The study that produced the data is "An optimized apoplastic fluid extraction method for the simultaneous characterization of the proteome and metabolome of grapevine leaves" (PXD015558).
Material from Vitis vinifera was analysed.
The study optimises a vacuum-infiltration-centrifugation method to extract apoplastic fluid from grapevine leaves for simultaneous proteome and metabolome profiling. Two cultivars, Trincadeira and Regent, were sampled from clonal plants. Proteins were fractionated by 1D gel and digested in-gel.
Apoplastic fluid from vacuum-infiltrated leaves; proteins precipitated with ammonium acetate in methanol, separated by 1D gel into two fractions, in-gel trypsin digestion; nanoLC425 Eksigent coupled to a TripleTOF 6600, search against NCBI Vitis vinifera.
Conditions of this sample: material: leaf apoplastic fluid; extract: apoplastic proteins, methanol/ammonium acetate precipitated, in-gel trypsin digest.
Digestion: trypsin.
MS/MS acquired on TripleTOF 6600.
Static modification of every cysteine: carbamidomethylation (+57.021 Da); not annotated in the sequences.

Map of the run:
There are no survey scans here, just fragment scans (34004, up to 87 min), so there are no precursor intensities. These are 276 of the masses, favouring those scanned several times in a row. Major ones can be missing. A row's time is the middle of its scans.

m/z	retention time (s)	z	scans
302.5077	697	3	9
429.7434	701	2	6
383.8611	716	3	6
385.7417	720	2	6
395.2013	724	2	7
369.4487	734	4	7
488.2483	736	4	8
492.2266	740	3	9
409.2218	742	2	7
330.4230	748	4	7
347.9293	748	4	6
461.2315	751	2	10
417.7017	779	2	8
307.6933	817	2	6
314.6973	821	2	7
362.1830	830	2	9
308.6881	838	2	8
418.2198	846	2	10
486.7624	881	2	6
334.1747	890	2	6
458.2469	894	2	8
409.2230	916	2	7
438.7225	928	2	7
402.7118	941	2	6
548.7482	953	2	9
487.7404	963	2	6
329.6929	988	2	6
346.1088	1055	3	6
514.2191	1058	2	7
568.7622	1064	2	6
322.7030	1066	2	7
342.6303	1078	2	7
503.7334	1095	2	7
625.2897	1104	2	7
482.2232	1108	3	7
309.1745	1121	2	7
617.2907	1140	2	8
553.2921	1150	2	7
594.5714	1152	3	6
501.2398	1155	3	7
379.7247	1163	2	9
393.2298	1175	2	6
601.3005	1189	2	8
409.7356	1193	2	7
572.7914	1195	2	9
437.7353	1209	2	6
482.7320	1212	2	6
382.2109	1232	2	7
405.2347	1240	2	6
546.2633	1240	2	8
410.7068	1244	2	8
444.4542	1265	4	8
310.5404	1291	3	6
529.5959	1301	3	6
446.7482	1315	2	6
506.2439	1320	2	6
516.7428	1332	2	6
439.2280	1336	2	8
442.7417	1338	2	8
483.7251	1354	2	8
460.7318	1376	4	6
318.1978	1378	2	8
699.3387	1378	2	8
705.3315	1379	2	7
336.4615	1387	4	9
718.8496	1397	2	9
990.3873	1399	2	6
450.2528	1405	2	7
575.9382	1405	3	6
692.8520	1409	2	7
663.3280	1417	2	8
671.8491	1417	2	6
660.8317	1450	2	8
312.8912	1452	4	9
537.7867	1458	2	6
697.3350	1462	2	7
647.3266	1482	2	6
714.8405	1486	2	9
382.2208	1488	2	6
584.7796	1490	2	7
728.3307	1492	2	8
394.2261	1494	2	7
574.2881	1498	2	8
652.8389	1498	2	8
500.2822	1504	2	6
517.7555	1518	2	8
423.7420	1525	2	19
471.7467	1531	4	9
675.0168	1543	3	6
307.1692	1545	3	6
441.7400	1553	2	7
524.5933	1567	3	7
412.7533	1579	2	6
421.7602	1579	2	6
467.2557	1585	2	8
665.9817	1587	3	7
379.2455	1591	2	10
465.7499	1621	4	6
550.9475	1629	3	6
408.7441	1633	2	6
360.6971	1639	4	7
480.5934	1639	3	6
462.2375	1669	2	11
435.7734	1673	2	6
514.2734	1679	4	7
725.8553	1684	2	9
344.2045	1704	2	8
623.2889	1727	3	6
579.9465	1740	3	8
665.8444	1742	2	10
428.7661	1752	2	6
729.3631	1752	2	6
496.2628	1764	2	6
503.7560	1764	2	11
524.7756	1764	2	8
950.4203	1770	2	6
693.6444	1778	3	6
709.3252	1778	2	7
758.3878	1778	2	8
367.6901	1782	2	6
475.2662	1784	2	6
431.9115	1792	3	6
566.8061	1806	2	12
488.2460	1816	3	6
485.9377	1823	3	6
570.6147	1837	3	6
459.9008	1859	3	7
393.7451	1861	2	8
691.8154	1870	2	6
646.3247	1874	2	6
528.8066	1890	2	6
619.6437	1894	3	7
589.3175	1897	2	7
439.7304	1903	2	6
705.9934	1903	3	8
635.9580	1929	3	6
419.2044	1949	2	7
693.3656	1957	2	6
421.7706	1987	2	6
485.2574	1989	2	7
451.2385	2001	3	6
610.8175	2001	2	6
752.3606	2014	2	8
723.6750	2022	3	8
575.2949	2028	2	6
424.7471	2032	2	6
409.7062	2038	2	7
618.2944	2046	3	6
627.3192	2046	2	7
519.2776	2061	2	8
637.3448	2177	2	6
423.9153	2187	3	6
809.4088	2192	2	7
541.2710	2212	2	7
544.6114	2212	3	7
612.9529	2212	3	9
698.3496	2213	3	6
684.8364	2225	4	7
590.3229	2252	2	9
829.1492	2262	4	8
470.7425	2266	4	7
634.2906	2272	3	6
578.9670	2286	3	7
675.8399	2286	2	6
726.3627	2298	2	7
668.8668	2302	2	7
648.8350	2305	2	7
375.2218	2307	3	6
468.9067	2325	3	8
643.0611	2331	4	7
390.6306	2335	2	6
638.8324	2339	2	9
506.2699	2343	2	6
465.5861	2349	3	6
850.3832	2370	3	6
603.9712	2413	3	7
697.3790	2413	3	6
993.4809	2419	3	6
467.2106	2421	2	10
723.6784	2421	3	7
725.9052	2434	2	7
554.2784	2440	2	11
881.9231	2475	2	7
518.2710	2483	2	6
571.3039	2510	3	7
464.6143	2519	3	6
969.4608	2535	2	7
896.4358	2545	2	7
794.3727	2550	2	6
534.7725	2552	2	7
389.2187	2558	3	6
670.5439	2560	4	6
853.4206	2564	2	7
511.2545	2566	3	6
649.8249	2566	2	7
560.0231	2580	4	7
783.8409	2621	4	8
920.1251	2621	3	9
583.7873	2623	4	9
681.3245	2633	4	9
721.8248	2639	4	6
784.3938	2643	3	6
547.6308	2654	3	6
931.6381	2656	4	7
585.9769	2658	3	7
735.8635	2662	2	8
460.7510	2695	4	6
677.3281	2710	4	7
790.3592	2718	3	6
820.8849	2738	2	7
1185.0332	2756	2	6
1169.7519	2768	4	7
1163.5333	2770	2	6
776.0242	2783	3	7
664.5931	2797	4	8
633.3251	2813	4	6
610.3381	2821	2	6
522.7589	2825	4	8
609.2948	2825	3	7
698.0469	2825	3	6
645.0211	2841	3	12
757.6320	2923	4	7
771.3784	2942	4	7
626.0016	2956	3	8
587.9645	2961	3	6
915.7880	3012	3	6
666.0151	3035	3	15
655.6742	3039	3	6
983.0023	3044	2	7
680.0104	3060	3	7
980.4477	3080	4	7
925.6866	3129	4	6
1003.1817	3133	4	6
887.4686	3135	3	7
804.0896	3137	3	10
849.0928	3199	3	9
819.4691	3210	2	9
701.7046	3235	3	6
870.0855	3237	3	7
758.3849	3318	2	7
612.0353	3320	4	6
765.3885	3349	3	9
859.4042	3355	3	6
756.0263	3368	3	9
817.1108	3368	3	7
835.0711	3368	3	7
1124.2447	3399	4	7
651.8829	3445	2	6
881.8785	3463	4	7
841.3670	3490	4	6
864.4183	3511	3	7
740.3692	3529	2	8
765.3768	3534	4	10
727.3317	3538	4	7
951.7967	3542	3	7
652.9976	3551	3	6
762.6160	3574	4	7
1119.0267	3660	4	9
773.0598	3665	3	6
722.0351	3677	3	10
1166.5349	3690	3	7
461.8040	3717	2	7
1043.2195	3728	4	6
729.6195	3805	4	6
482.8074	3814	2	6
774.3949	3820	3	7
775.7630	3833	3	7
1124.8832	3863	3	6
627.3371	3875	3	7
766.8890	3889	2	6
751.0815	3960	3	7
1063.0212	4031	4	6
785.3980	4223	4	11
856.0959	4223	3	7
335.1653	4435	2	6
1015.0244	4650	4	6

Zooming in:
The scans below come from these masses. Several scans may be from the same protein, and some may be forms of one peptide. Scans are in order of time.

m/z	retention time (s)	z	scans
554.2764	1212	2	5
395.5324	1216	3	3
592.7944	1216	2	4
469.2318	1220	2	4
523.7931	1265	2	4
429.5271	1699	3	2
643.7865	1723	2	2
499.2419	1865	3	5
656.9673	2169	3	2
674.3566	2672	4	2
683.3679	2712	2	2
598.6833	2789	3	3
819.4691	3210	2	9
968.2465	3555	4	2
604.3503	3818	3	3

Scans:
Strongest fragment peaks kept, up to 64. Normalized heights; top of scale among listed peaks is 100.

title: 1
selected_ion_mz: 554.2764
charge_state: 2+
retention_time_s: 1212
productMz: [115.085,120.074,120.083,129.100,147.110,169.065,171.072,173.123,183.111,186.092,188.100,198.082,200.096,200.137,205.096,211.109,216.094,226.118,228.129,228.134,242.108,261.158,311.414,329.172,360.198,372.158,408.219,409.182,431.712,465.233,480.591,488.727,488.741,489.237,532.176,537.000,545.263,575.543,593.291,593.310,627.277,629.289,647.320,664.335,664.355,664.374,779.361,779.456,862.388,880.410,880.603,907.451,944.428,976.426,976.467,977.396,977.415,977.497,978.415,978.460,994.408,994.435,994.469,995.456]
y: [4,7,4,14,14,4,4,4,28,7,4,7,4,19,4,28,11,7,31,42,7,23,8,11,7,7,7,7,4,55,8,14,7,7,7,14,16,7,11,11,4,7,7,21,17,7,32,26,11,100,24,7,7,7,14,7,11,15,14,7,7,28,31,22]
Best match: LNTDAQGFNK, probability 99%
Protein: GDSL esterase/lipase APG (VitviT2T_013315, A0ABY9CGN2)
Fragment matches:
120.083	immonium F
129.100	y1-H2O
147.110	y1
188.100	internal NT-CO
198.082	internal NT-H2O
200.137	a2
205.096	internal GF
211.109	b2-NH3
216.094	internal NT
228.134	b2
261.158	y2
329.172	b3
408.219	y3
431.712	y8-H2O²⁺
465.233	y4
488.727	y9-H2O²⁺
489.237	y9-NH3²⁺
545.263	p-H2O²⁺
593.310	y5
647.320	y6-NH3
664.335	y6
779.361	y7
862.388	y8-H2O
880.410	y8
944.428	b9-NH3
976.467	y9-H2O
977.415	y9-NH3
994.469	y9
995.456	y9 iso1

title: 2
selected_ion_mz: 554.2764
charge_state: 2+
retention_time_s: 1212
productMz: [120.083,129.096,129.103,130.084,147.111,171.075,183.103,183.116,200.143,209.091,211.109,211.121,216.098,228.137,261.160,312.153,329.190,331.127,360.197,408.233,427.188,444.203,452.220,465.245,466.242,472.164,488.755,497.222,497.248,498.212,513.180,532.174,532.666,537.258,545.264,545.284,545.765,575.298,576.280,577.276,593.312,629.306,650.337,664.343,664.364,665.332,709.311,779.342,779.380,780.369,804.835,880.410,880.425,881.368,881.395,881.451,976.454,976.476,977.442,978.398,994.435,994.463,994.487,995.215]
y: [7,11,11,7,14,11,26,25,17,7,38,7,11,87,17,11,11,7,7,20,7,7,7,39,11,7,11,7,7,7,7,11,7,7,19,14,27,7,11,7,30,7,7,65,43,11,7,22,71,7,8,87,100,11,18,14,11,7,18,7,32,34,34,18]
The same precursor as scan 1 and at about the same time. The peaks in common include scan 1's b2, y1, y2, y4, y5, y6, y8 and y9.
Best match: LNTDAQGFNK, probability 99%
Protein: GDSL esterase/lipase APG (VitviT2T_013315, A0ABY9CGN2)
Fragment matches:
120.083	immonium F
129.103	y1-H2O
130.084	y1-NH3
147.111	y1
200.143	a2
211.109	b2-NH3
216.098	internal NT
228.137	b2
261.160	y2
312.153	b3-NH3
329.190	b3
331.127	internal NTD
408.233	y3
427.188	b4-NH3
444.203	b4
465.245	y4
466.242	y4 iso1
497.248	b5-H2O
498.212	b5-NH3
545.264	p-H2O²⁺
545.765	p-NH3²⁺
576.280	y5-NH3
577.276	y5-NH3 iso1
593.312	y5
664.343	y6
779.380	y7
880.410	y8
976.454	y9-H2O
977.442	y9-NH3
994.463	y9

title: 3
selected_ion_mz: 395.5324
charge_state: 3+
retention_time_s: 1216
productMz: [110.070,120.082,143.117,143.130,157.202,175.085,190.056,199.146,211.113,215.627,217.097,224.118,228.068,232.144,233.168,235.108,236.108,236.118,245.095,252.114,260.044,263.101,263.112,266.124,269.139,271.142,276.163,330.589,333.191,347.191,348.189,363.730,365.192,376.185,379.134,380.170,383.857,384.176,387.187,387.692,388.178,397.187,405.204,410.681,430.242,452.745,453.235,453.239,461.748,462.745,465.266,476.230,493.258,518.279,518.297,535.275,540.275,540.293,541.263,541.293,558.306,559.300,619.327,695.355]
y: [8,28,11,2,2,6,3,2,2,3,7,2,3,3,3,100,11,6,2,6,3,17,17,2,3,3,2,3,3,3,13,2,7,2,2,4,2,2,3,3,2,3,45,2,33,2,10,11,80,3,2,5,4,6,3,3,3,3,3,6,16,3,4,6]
Best match: DFINHQPTGR, probability 99%
Protein: GDSL esterase/lipase APG (VitviT2T_013315, A0ABY9CGN2)
Fragment matches:
110.070	immonium H
120.082	immonium F
215.627	y4²⁺
224.118	internal NH-CO
232.144	y2
235.108	a2
236.108	a2 iso1
245.095	b2-H2O
252.114	internal NH
263.101	b2
266.124	internal HQ
271.142	y5-NH3²⁺
333.191	y3
348.189	y6²⁺
365.192	internal INH
376.185	b3
380.170	internal NHQ
405.204	y7²⁺
430.242	y4
452.745	y8-H2O²⁺
453.235	y8-NH3²⁺
461.748	y8²⁺
493.258	internal INHQ
535.275	y9²⁺
540.293	y5-H2O
541.263	y5-NH3
558.306	y5
559.300	y5 iso1
695.355	y6

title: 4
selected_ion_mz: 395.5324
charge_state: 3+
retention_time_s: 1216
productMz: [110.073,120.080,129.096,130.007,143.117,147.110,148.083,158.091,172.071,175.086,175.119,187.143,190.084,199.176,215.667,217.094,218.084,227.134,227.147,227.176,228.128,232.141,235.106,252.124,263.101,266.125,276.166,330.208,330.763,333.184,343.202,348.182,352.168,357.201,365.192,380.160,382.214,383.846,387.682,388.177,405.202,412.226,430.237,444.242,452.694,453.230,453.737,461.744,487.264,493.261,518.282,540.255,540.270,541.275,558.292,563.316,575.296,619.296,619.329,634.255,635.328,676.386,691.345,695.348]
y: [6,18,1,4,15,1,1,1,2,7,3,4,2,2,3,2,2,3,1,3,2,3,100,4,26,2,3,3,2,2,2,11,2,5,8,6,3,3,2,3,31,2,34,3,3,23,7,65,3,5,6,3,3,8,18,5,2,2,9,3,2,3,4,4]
Same precursor as scan 3 and at about the same time. Recurring here: that scan's y2, y3, y4, y5, y6, y6²⁺, y7²⁺ and y8²⁺.
Best match: DFINHQPTGR, probability 99%
Protein: GDSL esterase/lipase APG (VitviT2T_013315, A0ABY9CGN2)
Fragment matches:
110.073	immonium H
120.080	immonium F
158.091	y1-NH3
175.119	y1
232.141	y2
235.106	a2
263.101	b2
266.125	internal HQ
333.184	y3
348.182	y6²⁺
365.192	internal INH
380.160	internal NHQ
405.202	y7²⁺
412.226	y4-H2O
430.237	y4
453.230	y8-NH3²⁺
453.737	y8-NH3²⁺ iso1
461.744	y8²⁺
540.270	y5-H2O
541.275	y5-NH3
558.292	y5
695.348	y6

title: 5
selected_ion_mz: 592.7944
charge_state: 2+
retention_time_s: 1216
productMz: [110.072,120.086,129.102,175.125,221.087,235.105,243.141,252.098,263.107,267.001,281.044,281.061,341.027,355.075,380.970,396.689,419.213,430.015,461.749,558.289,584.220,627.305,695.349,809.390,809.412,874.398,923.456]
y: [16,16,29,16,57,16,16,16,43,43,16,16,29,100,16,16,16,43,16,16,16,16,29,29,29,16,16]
The same neutral mass as scan 3, in a different charge state and at about the same time. Recurring here: scan 3's b2, y6 and y8²⁺.
Best match: DFINHQPTGR, probability 99%
Protein: GDSL esterase/lipase APG (VitviT2T_013315, A0ABY9CGN2)
Fragment matches:
110.072	immonium H
175.125	y1
235.105	a2
263.107	b2
396.689	y7-NH3²⁺
461.749	y8²⁺
558.289	y5
627.305	b5
695.349	y6
809.412	y7

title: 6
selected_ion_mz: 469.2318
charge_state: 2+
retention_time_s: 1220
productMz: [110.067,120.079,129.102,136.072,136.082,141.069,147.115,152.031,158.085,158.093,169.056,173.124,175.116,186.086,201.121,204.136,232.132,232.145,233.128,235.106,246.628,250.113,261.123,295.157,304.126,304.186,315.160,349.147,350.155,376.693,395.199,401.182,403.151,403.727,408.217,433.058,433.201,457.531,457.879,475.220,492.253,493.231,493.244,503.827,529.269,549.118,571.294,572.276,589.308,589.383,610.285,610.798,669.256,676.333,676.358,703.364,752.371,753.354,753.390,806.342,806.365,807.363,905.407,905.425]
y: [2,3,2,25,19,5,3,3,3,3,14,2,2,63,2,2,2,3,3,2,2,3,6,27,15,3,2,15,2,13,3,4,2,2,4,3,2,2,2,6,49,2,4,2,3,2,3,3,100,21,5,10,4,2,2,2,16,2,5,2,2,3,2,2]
Best match: ANYPPYGR, probability 99%
Protein: GDSL esterase/lipase APG (VitviT2T_013315, A0ABY9CGN2)
Fragment matches:
136.072	immonium Y
158.093	a2
169.056	b2-NH3
175.116	y1
186.086	b2
232.145	y2
233.128	internal YP-CO
246.628	y4²⁺
261.123	internal YP
295.157	y5²⁺
349.147	b3
350.155	b3 iso1
376.693	y6²⁺
395.199	y3
475.220	y4-NH3
492.253	y4
572.276	y5-NH3
589.308	y5
752.371	y6

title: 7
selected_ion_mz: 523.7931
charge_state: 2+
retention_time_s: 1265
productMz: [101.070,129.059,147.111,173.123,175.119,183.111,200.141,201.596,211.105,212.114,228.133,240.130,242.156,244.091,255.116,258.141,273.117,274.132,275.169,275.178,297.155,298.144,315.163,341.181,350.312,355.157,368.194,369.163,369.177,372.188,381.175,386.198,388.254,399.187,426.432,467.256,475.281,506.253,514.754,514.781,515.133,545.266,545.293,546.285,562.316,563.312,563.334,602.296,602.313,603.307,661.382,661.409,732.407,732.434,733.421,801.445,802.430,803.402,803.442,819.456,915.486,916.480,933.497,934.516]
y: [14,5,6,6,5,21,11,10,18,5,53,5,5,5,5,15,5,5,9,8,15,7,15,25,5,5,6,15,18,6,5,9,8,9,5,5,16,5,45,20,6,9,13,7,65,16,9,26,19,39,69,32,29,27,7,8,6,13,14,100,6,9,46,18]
Best match: INSAVSSLQK, probability 90%
Protein: GDSL esterase/lipase APG (VitviT2T_013315, A0ABY9CGN2)
Fragment matches:
101.070	immonium Q
147.111	y1
200.141	a2
211.105	b2-NH3
228.133	b2
258.141	y2-NH3
273.117	internal NSA
275.169	y2
297.155	b3-H2O
298.144	b3-NH3
315.163	b3
368.194	b4-H2O
369.177	b4-NH3
372.188	internal NSAV
386.198	b4
388.254	y3
467.256	y9²⁺
475.281	y4
514.781	p-H2O²⁺
545.293	y5-NH3
562.316	y5
563.312	y5 iso1
661.382	y6
732.434	y7
801.445	y8-H2O
802.430	y8-NH3
819.456	y8
915.486	y9-H2O
916.480	y9-NH3
933.497	y9
934.516	y9 iso1

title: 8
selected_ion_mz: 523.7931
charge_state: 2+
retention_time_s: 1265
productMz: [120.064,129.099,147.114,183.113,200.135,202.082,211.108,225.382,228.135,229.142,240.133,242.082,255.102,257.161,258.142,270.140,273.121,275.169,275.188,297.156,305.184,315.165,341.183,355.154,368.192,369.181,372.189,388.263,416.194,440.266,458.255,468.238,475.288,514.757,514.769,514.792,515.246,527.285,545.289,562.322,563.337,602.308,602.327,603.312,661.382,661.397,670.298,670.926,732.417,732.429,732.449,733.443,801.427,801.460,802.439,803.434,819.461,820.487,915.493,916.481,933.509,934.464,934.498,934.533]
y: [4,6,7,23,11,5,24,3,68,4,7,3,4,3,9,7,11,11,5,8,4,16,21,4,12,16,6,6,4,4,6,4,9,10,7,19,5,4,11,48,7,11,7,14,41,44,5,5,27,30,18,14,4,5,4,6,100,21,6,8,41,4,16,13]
The same precursor as scan 7 and at about the same time. Recurring here: that scan's y2, y3, y4, y5, y6, y7, y8 and y9.
Best match: INSAVSSLQK, probability 90%
Protein: GDSL esterase/lipase APG (VitviT2T_013315, A0ABY9CGN2)
Fragment matches:
147.114	y1
200.135	a2
202.082	internal NS
211.108	b2-NH3
228.135	b2
229.142	b2 iso1
257.161	y2-H2O
258.142	y2-NH3
273.121	internal NSA
275.169	y2
297.156	b3-H2O
315.165	b3
368.192	b4-H2O
369.181	b4-NH3
372.189	internal NSAV
388.263	y3
458.255	y4-NH3
468.238	b5-NH3
475.288	y4
514.792	p-H2O²⁺
545.289	y5-NH3
562.322	y5
661.382	y6
732.429	y7
733.443	y7 iso1
801.460	y8-H2O
802.439	y8-NH3
819.461	y8
915.493	y9-H2O
916.481	y9-NH3
933.509	y9
934.498	y9 iso1

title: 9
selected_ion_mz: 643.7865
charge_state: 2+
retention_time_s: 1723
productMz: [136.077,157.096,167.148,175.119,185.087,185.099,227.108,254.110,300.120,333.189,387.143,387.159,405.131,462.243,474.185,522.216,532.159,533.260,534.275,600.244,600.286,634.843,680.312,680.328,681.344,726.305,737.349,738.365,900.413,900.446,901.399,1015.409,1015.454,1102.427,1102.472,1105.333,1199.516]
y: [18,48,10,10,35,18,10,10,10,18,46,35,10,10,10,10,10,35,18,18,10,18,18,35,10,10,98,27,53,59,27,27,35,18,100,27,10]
Best match: SPSDYGFAEASR, probability 99%
Protein: GDSL esterase/lipase APG (VitviT2T_013315, A0ABY9CGN2)
Fragment matches:
136.077	immonium Y
157.096	a2
175.119	y1
185.087	b2
254.110	b3-H2O
300.120	internal PSD
333.189	y3
387.143	b4
462.243	y4
533.260	y5
600.286	y11²⁺
680.328	y6
737.349	y7
738.365	y7 iso1
900.413	y8
1015.454	y9
1102.472	y10
1199.516	y11

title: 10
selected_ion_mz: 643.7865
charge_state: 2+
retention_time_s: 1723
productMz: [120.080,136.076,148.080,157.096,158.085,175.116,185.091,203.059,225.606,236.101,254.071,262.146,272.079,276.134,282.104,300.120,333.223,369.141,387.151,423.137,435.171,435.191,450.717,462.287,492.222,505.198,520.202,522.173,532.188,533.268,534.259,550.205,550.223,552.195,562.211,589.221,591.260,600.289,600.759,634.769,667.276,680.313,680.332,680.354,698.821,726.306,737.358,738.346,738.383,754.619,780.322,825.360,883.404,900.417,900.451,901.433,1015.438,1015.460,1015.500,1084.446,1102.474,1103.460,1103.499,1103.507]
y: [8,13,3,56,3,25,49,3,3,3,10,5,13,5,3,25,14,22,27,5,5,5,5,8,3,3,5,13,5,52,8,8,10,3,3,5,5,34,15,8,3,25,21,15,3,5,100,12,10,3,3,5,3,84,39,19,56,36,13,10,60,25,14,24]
The same precursor as scan 9 and at about the same time. Shared peaks include that scan's y1, y5, y6, y7, y8, y9, y10 and y11²⁺.
Best match: SPSDYGFAEASR, probability 99%
Protein: GDSL esterase/lipase APG (VitviT2T_013315, A0ABY9CGN2)
Fragment matches:
120.080	immonium F
136.076	immonium Y
157.096	a2
175.116	y1
185.091	b2
262.146	y2
276.134	internal GFA
282.104	internal PSD-H2O
300.120	internal PSD
369.141	b4-H2O
387.151	b4
450.717	y8²⁺
520.202	internal PSDYG
532.188	b5-H2O
533.268	y5
550.223	b5
589.221	b6-H2O
591.260	y11-H2O²⁺
600.289	y11²⁺
634.769	p-H2O²⁺
667.276	internal PSDYGF
680.332	y6
737.358	y7
825.360	b8
883.404	y8-NH3
900.417	y8
901.433	y8 iso1
1015.438	y9
1084.446	y10-H2O
1102.474	y10
1103.460	y10 iso1

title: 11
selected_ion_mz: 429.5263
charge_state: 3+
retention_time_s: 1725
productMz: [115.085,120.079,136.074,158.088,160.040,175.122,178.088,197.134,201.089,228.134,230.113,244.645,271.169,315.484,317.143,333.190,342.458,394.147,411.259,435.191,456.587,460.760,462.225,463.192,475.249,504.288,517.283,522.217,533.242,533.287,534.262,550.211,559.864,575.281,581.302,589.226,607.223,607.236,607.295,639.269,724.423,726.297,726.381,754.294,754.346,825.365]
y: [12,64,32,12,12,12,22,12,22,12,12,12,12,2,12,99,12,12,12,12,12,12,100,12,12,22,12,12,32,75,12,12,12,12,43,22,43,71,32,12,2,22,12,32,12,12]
Same neutral mass as scan 10, in a different charge state and at about the same time. Recurring here: scan 10's b5, b8 and y1.
Best match: SPSDYGFAEASR, probability 95%
Protein: GDSL esterase/lipase APG (VitviT2T_013315, A0ABY9CGN2)
Fragment matches:
120.079	immonium F
136.074	immonium Y
158.088	y1-NH3
175.122	y1
201.089	internal AE
333.190	y3
462.225	y4
522.217	a5
533.287	y5
550.211	b5
589.226	b6-H2O
607.236	b6
754.294	b7
825.365	b8

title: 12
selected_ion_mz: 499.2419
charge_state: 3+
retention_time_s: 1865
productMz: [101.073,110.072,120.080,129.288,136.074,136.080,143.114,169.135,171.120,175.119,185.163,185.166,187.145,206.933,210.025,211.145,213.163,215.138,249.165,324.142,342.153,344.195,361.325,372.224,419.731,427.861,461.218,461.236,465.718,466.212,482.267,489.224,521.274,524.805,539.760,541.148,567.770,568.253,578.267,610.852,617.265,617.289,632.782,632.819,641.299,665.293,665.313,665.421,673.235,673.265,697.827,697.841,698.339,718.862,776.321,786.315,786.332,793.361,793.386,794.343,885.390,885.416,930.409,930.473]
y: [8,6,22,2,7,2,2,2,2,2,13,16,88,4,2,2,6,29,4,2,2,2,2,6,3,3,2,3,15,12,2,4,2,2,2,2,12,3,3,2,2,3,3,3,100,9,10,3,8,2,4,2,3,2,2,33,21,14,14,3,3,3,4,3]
Best match: TLFGFHQSGCVSR, probability 99%
Protein: GDSL esterase/lipase APG (VitviT2T_013315, A0ABY9CGN2)
Fragment matches:
101.073	immonium Q
110.072	immonium H
120.080	immonium F
175.119	y1
187.145	a2
215.138	b2
324.142	y6-H2O²⁺
342.153	internal GFH
344.195	b3-H2O
427.861	y11³⁺
465.718	y8²⁺
466.212	y8²⁺ iso1
489.224	internal FGFH
567.770	y10²⁺
568.253	b10²⁺
578.267	y5
632.782	y11-NH3²⁺
641.299	y11²⁺
665.313	y6
697.841	y12²⁺
698.339	y12²⁺ iso1
776.321	y7-NH3
793.361	y7
930.409	y8

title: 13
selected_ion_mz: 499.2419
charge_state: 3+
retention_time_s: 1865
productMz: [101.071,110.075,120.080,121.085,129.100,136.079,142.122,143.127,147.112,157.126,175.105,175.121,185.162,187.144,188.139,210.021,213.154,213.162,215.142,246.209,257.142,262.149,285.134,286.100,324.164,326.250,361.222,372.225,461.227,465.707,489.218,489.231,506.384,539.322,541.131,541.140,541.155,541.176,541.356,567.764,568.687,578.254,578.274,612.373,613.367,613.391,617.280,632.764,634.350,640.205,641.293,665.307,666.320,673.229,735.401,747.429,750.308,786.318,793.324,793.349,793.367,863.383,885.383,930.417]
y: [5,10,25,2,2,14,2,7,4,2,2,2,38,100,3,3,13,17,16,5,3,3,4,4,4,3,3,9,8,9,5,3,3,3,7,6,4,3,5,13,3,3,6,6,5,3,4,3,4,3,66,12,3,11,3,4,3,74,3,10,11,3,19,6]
Same precursor as scan 12 and at about the same time. The peaks in common include that scan's y1, y5, y6, y7, y8, y8²⁺, y10²⁺ and y11²⁺.
Best match: TLFGFHQSGCVSR, probability 99%
Protein: GDSL esterase/lipase APG (VitviT2T_013315, A0ABY9CGN2)
Fragment matches:
101.071	immonium Q
120.080	immonium F
121.085	immonium F iso1
175.121	y1
187.144	a2
215.142	b2
257.142	internal FH-CO
262.149	y2
285.134	internal FH
361.222	y3
465.707	y8²⁺
489.231	internal FGFH
567.764	y10²⁺
578.274	y5
641.293	y11²⁺
665.307	y6
666.320	y6 iso1
793.367	y7
930.417	y8

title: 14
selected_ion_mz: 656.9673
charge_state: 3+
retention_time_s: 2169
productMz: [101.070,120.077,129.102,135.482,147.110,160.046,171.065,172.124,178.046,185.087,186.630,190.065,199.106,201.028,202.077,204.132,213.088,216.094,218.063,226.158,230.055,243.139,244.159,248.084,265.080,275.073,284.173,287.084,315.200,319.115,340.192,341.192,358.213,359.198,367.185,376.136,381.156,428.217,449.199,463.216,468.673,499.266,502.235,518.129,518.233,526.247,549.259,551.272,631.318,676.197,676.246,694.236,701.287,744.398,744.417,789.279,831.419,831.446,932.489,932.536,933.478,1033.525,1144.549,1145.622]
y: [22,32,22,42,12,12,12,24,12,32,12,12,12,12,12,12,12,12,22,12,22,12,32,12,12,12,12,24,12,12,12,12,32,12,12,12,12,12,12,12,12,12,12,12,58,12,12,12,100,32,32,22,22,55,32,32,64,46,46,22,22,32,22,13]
Best match: GCCGTGTIETTSLLCNPK, probability 99%
Protein: GDSL esterase/lipase APG (VitviT2T_013315, A0ABY9CGN2)
Fragment matches:
129.102	y1-H2O
147.110	y1
190.065	a2
216.094	internal GTG
218.063	b2
226.158	y2-H2O
244.159	y2
340.192	y3-H2O
341.192	y3-NH3
358.213	y3
518.129	b5-H2O
518.233	y4
631.318	y5
676.197	b7-H2O
694.236	b7
744.398	y6
789.279	b8-H2O
831.446	y7
932.489	y8
933.478	y8 iso1
1033.525	y9
1144.549	y10-H2O

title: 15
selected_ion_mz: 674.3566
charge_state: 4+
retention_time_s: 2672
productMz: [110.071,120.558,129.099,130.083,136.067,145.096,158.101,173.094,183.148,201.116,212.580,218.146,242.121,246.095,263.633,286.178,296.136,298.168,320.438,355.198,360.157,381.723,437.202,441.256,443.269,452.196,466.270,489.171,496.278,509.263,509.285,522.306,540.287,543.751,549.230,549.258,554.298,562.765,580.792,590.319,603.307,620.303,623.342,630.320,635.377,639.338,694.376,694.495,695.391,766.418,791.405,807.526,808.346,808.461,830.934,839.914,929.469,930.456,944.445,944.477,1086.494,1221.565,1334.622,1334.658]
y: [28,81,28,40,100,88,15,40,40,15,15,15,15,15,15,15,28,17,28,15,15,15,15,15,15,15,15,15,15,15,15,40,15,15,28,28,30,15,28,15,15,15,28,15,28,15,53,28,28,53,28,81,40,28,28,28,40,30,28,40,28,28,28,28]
Best match: TAILSHAIPLSQQLEYYKEYQAK, probability 99%
Protein: GDSL esterase/lipase APG (VitviT2T_013315, A0ABY9CGN2)
Fragment matches:
110.071	immonium H
129.099	y1-H2O
130.083	y1-NH3
145.096	a2
173.094	b2
201.116	y2-NH3
218.146	y2
286.178	b3
296.136	internal SHA
509.263	y4
549.258	internal KEYQ
554.298	internal PLSQQ
620.303	y5-H2O
623.342	b6
694.376	b7
695.391	b7 iso1
766.418	y6
929.469	y7
930.456	y7 iso1
944.477	y15²⁺
1221.565	y9
1334.658	y10

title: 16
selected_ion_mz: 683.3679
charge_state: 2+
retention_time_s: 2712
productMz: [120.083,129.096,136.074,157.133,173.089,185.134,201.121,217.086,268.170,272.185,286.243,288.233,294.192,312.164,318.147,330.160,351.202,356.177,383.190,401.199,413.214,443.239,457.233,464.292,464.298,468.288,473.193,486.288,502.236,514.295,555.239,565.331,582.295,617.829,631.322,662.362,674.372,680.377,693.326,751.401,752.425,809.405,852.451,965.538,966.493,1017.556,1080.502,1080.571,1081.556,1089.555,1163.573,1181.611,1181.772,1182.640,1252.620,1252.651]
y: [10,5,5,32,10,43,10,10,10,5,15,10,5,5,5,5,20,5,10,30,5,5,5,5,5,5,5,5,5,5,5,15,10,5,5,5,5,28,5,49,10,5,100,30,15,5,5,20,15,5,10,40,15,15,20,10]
Best match: LATDITADTLGFK, probability 99%
Protein: GDSL esterase/lipase APG (VitviT2T_013315, A0ABY9CGN2)
Fragment matches:
120.083	immonium F
157.133	a2
185.134	b2
217.086	internal TD
268.170	b3-H2O
294.192	y2
351.202	y3
383.190	b4-H2O
401.199	b4
464.292	y4
486.288	a5
514.295	b5
565.331	y5
582.295	y11-H2O²⁺
617.829	y12-H2O²⁺
662.362	y6-H2O
674.372	p-H2O²⁺
680.377	y6
751.401	y7
852.451	y8
965.538	y9
1080.571	y10
1081.556	y10 iso1
1163.573	y11-H2O
1181.611	y11
1252.651	y12

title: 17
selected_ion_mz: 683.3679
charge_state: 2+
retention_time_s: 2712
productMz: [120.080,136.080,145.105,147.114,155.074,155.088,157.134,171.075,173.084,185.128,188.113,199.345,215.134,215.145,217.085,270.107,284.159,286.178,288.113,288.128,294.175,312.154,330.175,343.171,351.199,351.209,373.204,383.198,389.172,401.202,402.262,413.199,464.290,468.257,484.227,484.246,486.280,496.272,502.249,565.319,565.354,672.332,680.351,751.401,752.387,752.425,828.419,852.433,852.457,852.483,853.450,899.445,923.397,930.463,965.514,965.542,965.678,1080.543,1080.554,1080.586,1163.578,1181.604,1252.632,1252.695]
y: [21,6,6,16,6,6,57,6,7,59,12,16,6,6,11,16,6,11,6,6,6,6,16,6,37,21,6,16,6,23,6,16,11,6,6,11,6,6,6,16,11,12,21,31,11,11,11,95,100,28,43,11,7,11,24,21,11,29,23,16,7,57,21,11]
The same precursor as scan 16 and at about the same time. Recurring here: that scan's y4, y5, y7, y8, y9, y10, y11 and y12.
Best match: LATDITADTLGFK, probability 99%
Protein: GDSL esterase/lipase APG (VitviT2T_013315, A0ABY9CGN2)
Fragment matches:
120.080	immonium F
147.114	y1
157.134	a2
185.128	b2
217.085	internal TD
286.178	b3
294.175	y2
351.199	y3
373.204	a4
383.198	b4-H2O
389.172	internal TADT
401.202	b4
464.290	y4
496.272	b5-H2O
565.319	y5
680.351	y6
751.401	y7
852.457	y8
853.450	y8 iso1
965.542	y9
1080.554	y10
1163.578	y11-H2O
1181.604	y11
1252.632	y12

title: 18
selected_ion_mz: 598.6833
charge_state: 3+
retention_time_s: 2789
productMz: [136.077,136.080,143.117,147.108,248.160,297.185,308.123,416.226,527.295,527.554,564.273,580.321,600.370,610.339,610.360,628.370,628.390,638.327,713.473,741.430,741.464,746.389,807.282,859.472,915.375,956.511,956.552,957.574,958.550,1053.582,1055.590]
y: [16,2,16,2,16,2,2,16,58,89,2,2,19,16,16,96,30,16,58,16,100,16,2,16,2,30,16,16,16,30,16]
Best match: RIGLTSLPPLGCLPATK, probability 90%
Protein: GDSL esterase/lipase APG (VitviT2T_013315, A0ABY9CGN2)
Fragment matches:
147.108	y1
248.160	y2
527.295	y10²⁺
610.360	b6-H2O
628.370	b6
638.327	internal PPLGCL
713.473	a7
741.464	b7
746.389	y7
859.472	y8
956.511	y9
1053.582	y10

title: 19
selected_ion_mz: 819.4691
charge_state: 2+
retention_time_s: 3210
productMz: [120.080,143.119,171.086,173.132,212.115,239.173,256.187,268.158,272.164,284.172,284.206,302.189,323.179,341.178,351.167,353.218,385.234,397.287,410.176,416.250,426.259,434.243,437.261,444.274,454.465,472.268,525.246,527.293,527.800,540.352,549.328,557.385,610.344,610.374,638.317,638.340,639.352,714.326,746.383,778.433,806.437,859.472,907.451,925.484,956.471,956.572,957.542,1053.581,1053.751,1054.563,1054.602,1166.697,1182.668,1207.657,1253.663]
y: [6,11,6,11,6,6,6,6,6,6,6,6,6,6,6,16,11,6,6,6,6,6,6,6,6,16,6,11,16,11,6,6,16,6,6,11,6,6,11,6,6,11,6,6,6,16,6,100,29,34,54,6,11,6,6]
Against scan 18, this peptide measures about 156.10 Da lighter. Recurring here: that scan's y7, y8, y10 and y10²⁺. Shifted by that mass: scan 18's b6 to 472.268 (b5 here).
Best match: IGLTSLPPLGCLPATK, probability 90%
Protein: GDSL esterase/lipase APG (VitviT2T_013315, A0ABY9CGN2)
Fragment matches:
143.119	a2
272.164	internal GLT
284.206	b3
385.234	b4
416.250	y4
472.268	b5
525.246	internal PPLGC
527.293	y10²⁺
638.340	internal PPLGCL
639.352	internal PPLGCL iso1
746.383	y7
859.472	y8
1053.581	y10
1054.602	y10 iso1
1166.697	y11
1253.663	y12

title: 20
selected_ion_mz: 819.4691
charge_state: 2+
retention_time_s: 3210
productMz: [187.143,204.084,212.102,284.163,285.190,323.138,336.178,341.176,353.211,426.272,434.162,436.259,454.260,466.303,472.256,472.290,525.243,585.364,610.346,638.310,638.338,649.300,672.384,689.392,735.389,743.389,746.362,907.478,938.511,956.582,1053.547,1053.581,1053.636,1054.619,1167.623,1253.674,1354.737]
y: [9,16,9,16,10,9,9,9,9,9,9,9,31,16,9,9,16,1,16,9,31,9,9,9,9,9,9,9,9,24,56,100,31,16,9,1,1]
Best match: IGLTSLPPLGCLPATK, probability 90%
Protein: GDSL esterase/lipase APG (VitviT2T_013315, A0ABY9CGN2)
Fragment matches:
454.260	b5-H2O
472.290	b5
525.243	internal PPLGC
585.364	b6
638.338	internal PPLGCL
689.392	y6
746.362	y7
938.511	y9-H2O
1053.581	y10
1253.674	y12
1354.737	y13

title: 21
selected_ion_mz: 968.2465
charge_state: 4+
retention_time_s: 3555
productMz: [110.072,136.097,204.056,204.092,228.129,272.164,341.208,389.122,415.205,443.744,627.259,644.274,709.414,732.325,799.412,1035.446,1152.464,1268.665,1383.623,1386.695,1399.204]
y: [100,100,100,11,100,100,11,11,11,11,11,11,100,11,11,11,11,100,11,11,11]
Best match: NLLIGAN(deam)FASAGSGYDDKTAILSHAIPLSQQLEYYK, probability 45%; else NLLIGANFASAGSGYDDKTAILSHAIPLSQQLEYYK at M+1, probability 10%
The extra dalton could be deamidation or an isotope peak.
Protein: GDSL esterase/lipase APG (VitviT2T_013315, A0ABY9CGN2), if the peptide is right
Fragment matches under the best match:
110.072	immonium H
228.129	b2
341.208	b3
1268.665	y10
1399.204	y25²⁺

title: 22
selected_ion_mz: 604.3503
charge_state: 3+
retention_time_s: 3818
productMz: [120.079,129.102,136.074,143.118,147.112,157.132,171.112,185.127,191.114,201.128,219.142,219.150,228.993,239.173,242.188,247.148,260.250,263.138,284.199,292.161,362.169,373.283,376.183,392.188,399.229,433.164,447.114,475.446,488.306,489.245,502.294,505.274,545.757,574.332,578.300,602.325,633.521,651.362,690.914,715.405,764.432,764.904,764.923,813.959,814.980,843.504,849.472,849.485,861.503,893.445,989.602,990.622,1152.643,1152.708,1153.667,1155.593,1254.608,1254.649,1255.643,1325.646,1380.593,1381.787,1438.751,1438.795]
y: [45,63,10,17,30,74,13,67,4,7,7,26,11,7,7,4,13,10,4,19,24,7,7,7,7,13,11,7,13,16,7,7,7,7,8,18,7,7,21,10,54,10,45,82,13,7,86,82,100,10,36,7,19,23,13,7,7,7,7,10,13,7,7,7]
Best match: IAVFDIYKPLYDIIK, probability 99%
Protein: GDSL esterase/lipase APG (VitviT2T_013315, A0ABY9CGN2)
Fragment matches:
120.079	immonium F
129.102	y1-H2O
136.074	immonium Y
143.118	internal AV-CO
147.112	y1
157.132	a2
171.112	internal AV
185.127	b2
242.188	y2-H2O
284.199	b3
292.161	internal YK
362.169	internal VFD
373.283	y3
376.183	internal FDI
488.306	y4
502.294	internal IYKP
651.362	y5
690.914	y11²⁺
715.405	internal PLYDII
764.432	y6
813.959	y13²⁺
843.504	y7-H2O
849.485	y14²⁺
861.503	y7
989.602	y8
990.622	y8 iso1
1152.643	y9
1438.751	b12

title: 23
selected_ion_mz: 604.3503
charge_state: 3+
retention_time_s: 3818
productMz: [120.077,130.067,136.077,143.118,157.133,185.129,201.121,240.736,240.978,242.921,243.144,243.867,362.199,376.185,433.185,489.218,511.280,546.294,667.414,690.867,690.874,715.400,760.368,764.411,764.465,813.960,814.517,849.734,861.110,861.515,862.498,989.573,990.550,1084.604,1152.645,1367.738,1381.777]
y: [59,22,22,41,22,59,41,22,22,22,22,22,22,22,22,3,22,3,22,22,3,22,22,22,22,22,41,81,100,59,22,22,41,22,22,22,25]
Same precursor as scan 22 and at about the same time. Shared peaks include scan 22's b2, y7, y9 and y13²⁺.
Best match: IAVFDIYKPLYDIIK, probability 99%
Protein: GDSL esterase/lipase APG (VitviT2T_013315, A0ABY9CGN2)
Fragment matches:
136.077	immonium Y
157.133	a2
185.129	b2
376.185	internal FDI
546.294	b5
690.874	y11²⁺
715.400	internal PLYDII
764.411	y12²⁺
764.465	y6
813.960	y13²⁺
861.515	y7
989.573	y8
1152.645	y9

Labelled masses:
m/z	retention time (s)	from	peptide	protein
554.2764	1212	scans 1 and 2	LNTDAQGFNK	GDSL esterase/lipase APG (A0ABY9CGN2)
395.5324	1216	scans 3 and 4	DFINHQPTGR	GDSL esterase/lipase APG (A0ABY9CGN2)
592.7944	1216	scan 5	DFINHQPTGR	GDSL esterase/lipase APG (A0ABY9CGN2)
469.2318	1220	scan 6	ANYPPYGR	GDSL esterase/lipase APG (A0ABY9CGN2)
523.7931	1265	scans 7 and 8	INSAVSSLQK	GDSL esterase/lipase APG (A0ABY9CGN2)
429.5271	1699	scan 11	SPSDYGFAEASR	GDSL esterase/lipase APG (A0ABY9CGN2)
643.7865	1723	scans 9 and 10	SPSDYGFAEASR	GDSL esterase/lipase APG (A0ABY9CGN2)
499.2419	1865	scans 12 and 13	TLFGFHQSGCVSR	GDSL esterase/lipase APG (A0ABY9CGN2)
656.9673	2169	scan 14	GCCGTGTIETTSLLCNPK	GDSL esterase/lipase APG (A0ABY9CGN2)
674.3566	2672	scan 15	TAILSHAIPLSQQLEYYKEYQAK	GDSL esterase/lipase APG (A0ABY9CGN2)
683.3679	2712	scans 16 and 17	LATDITADTLGFK	GDSL esterase/lipase APG (A0ABY9CGN2)
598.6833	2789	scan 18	RIGLTSLPPLGCLPATK	GDSL esterase/lipase APG (A0ABY9CGN2)
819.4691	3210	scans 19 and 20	IGLTSLPPLGCLPATK	GDSL esterase/lipase APG (A0ABY9CGN2)
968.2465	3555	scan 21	NLLIGAN(deam)FASAGSGYDDKTAILSHAIPLSQQLEYYK (only a guess)	GDSL esterase/lipase APG (A0ABY9CGN2), if the peptide is right
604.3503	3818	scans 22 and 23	IAVFDIYKPLYDIIK	GDSL esterase/lipase APG (A0ABY9CGN2)

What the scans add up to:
- Scans 1, 2, 3, 4, 5, 6, 7, 8, 9, 10, 11, 12, 13, 14, 15, 16, 17, 18, 19, 20, 22 and 23: 12 peptides of GDSL esterase/lipase APG (VitviT2T_013315, A0ABY9CGN2). These scans cover residues 56-73, 79-91, 124-146, 215-254, 256-265 and 272-316 of its 356 residues. Scan 21 may belong here too.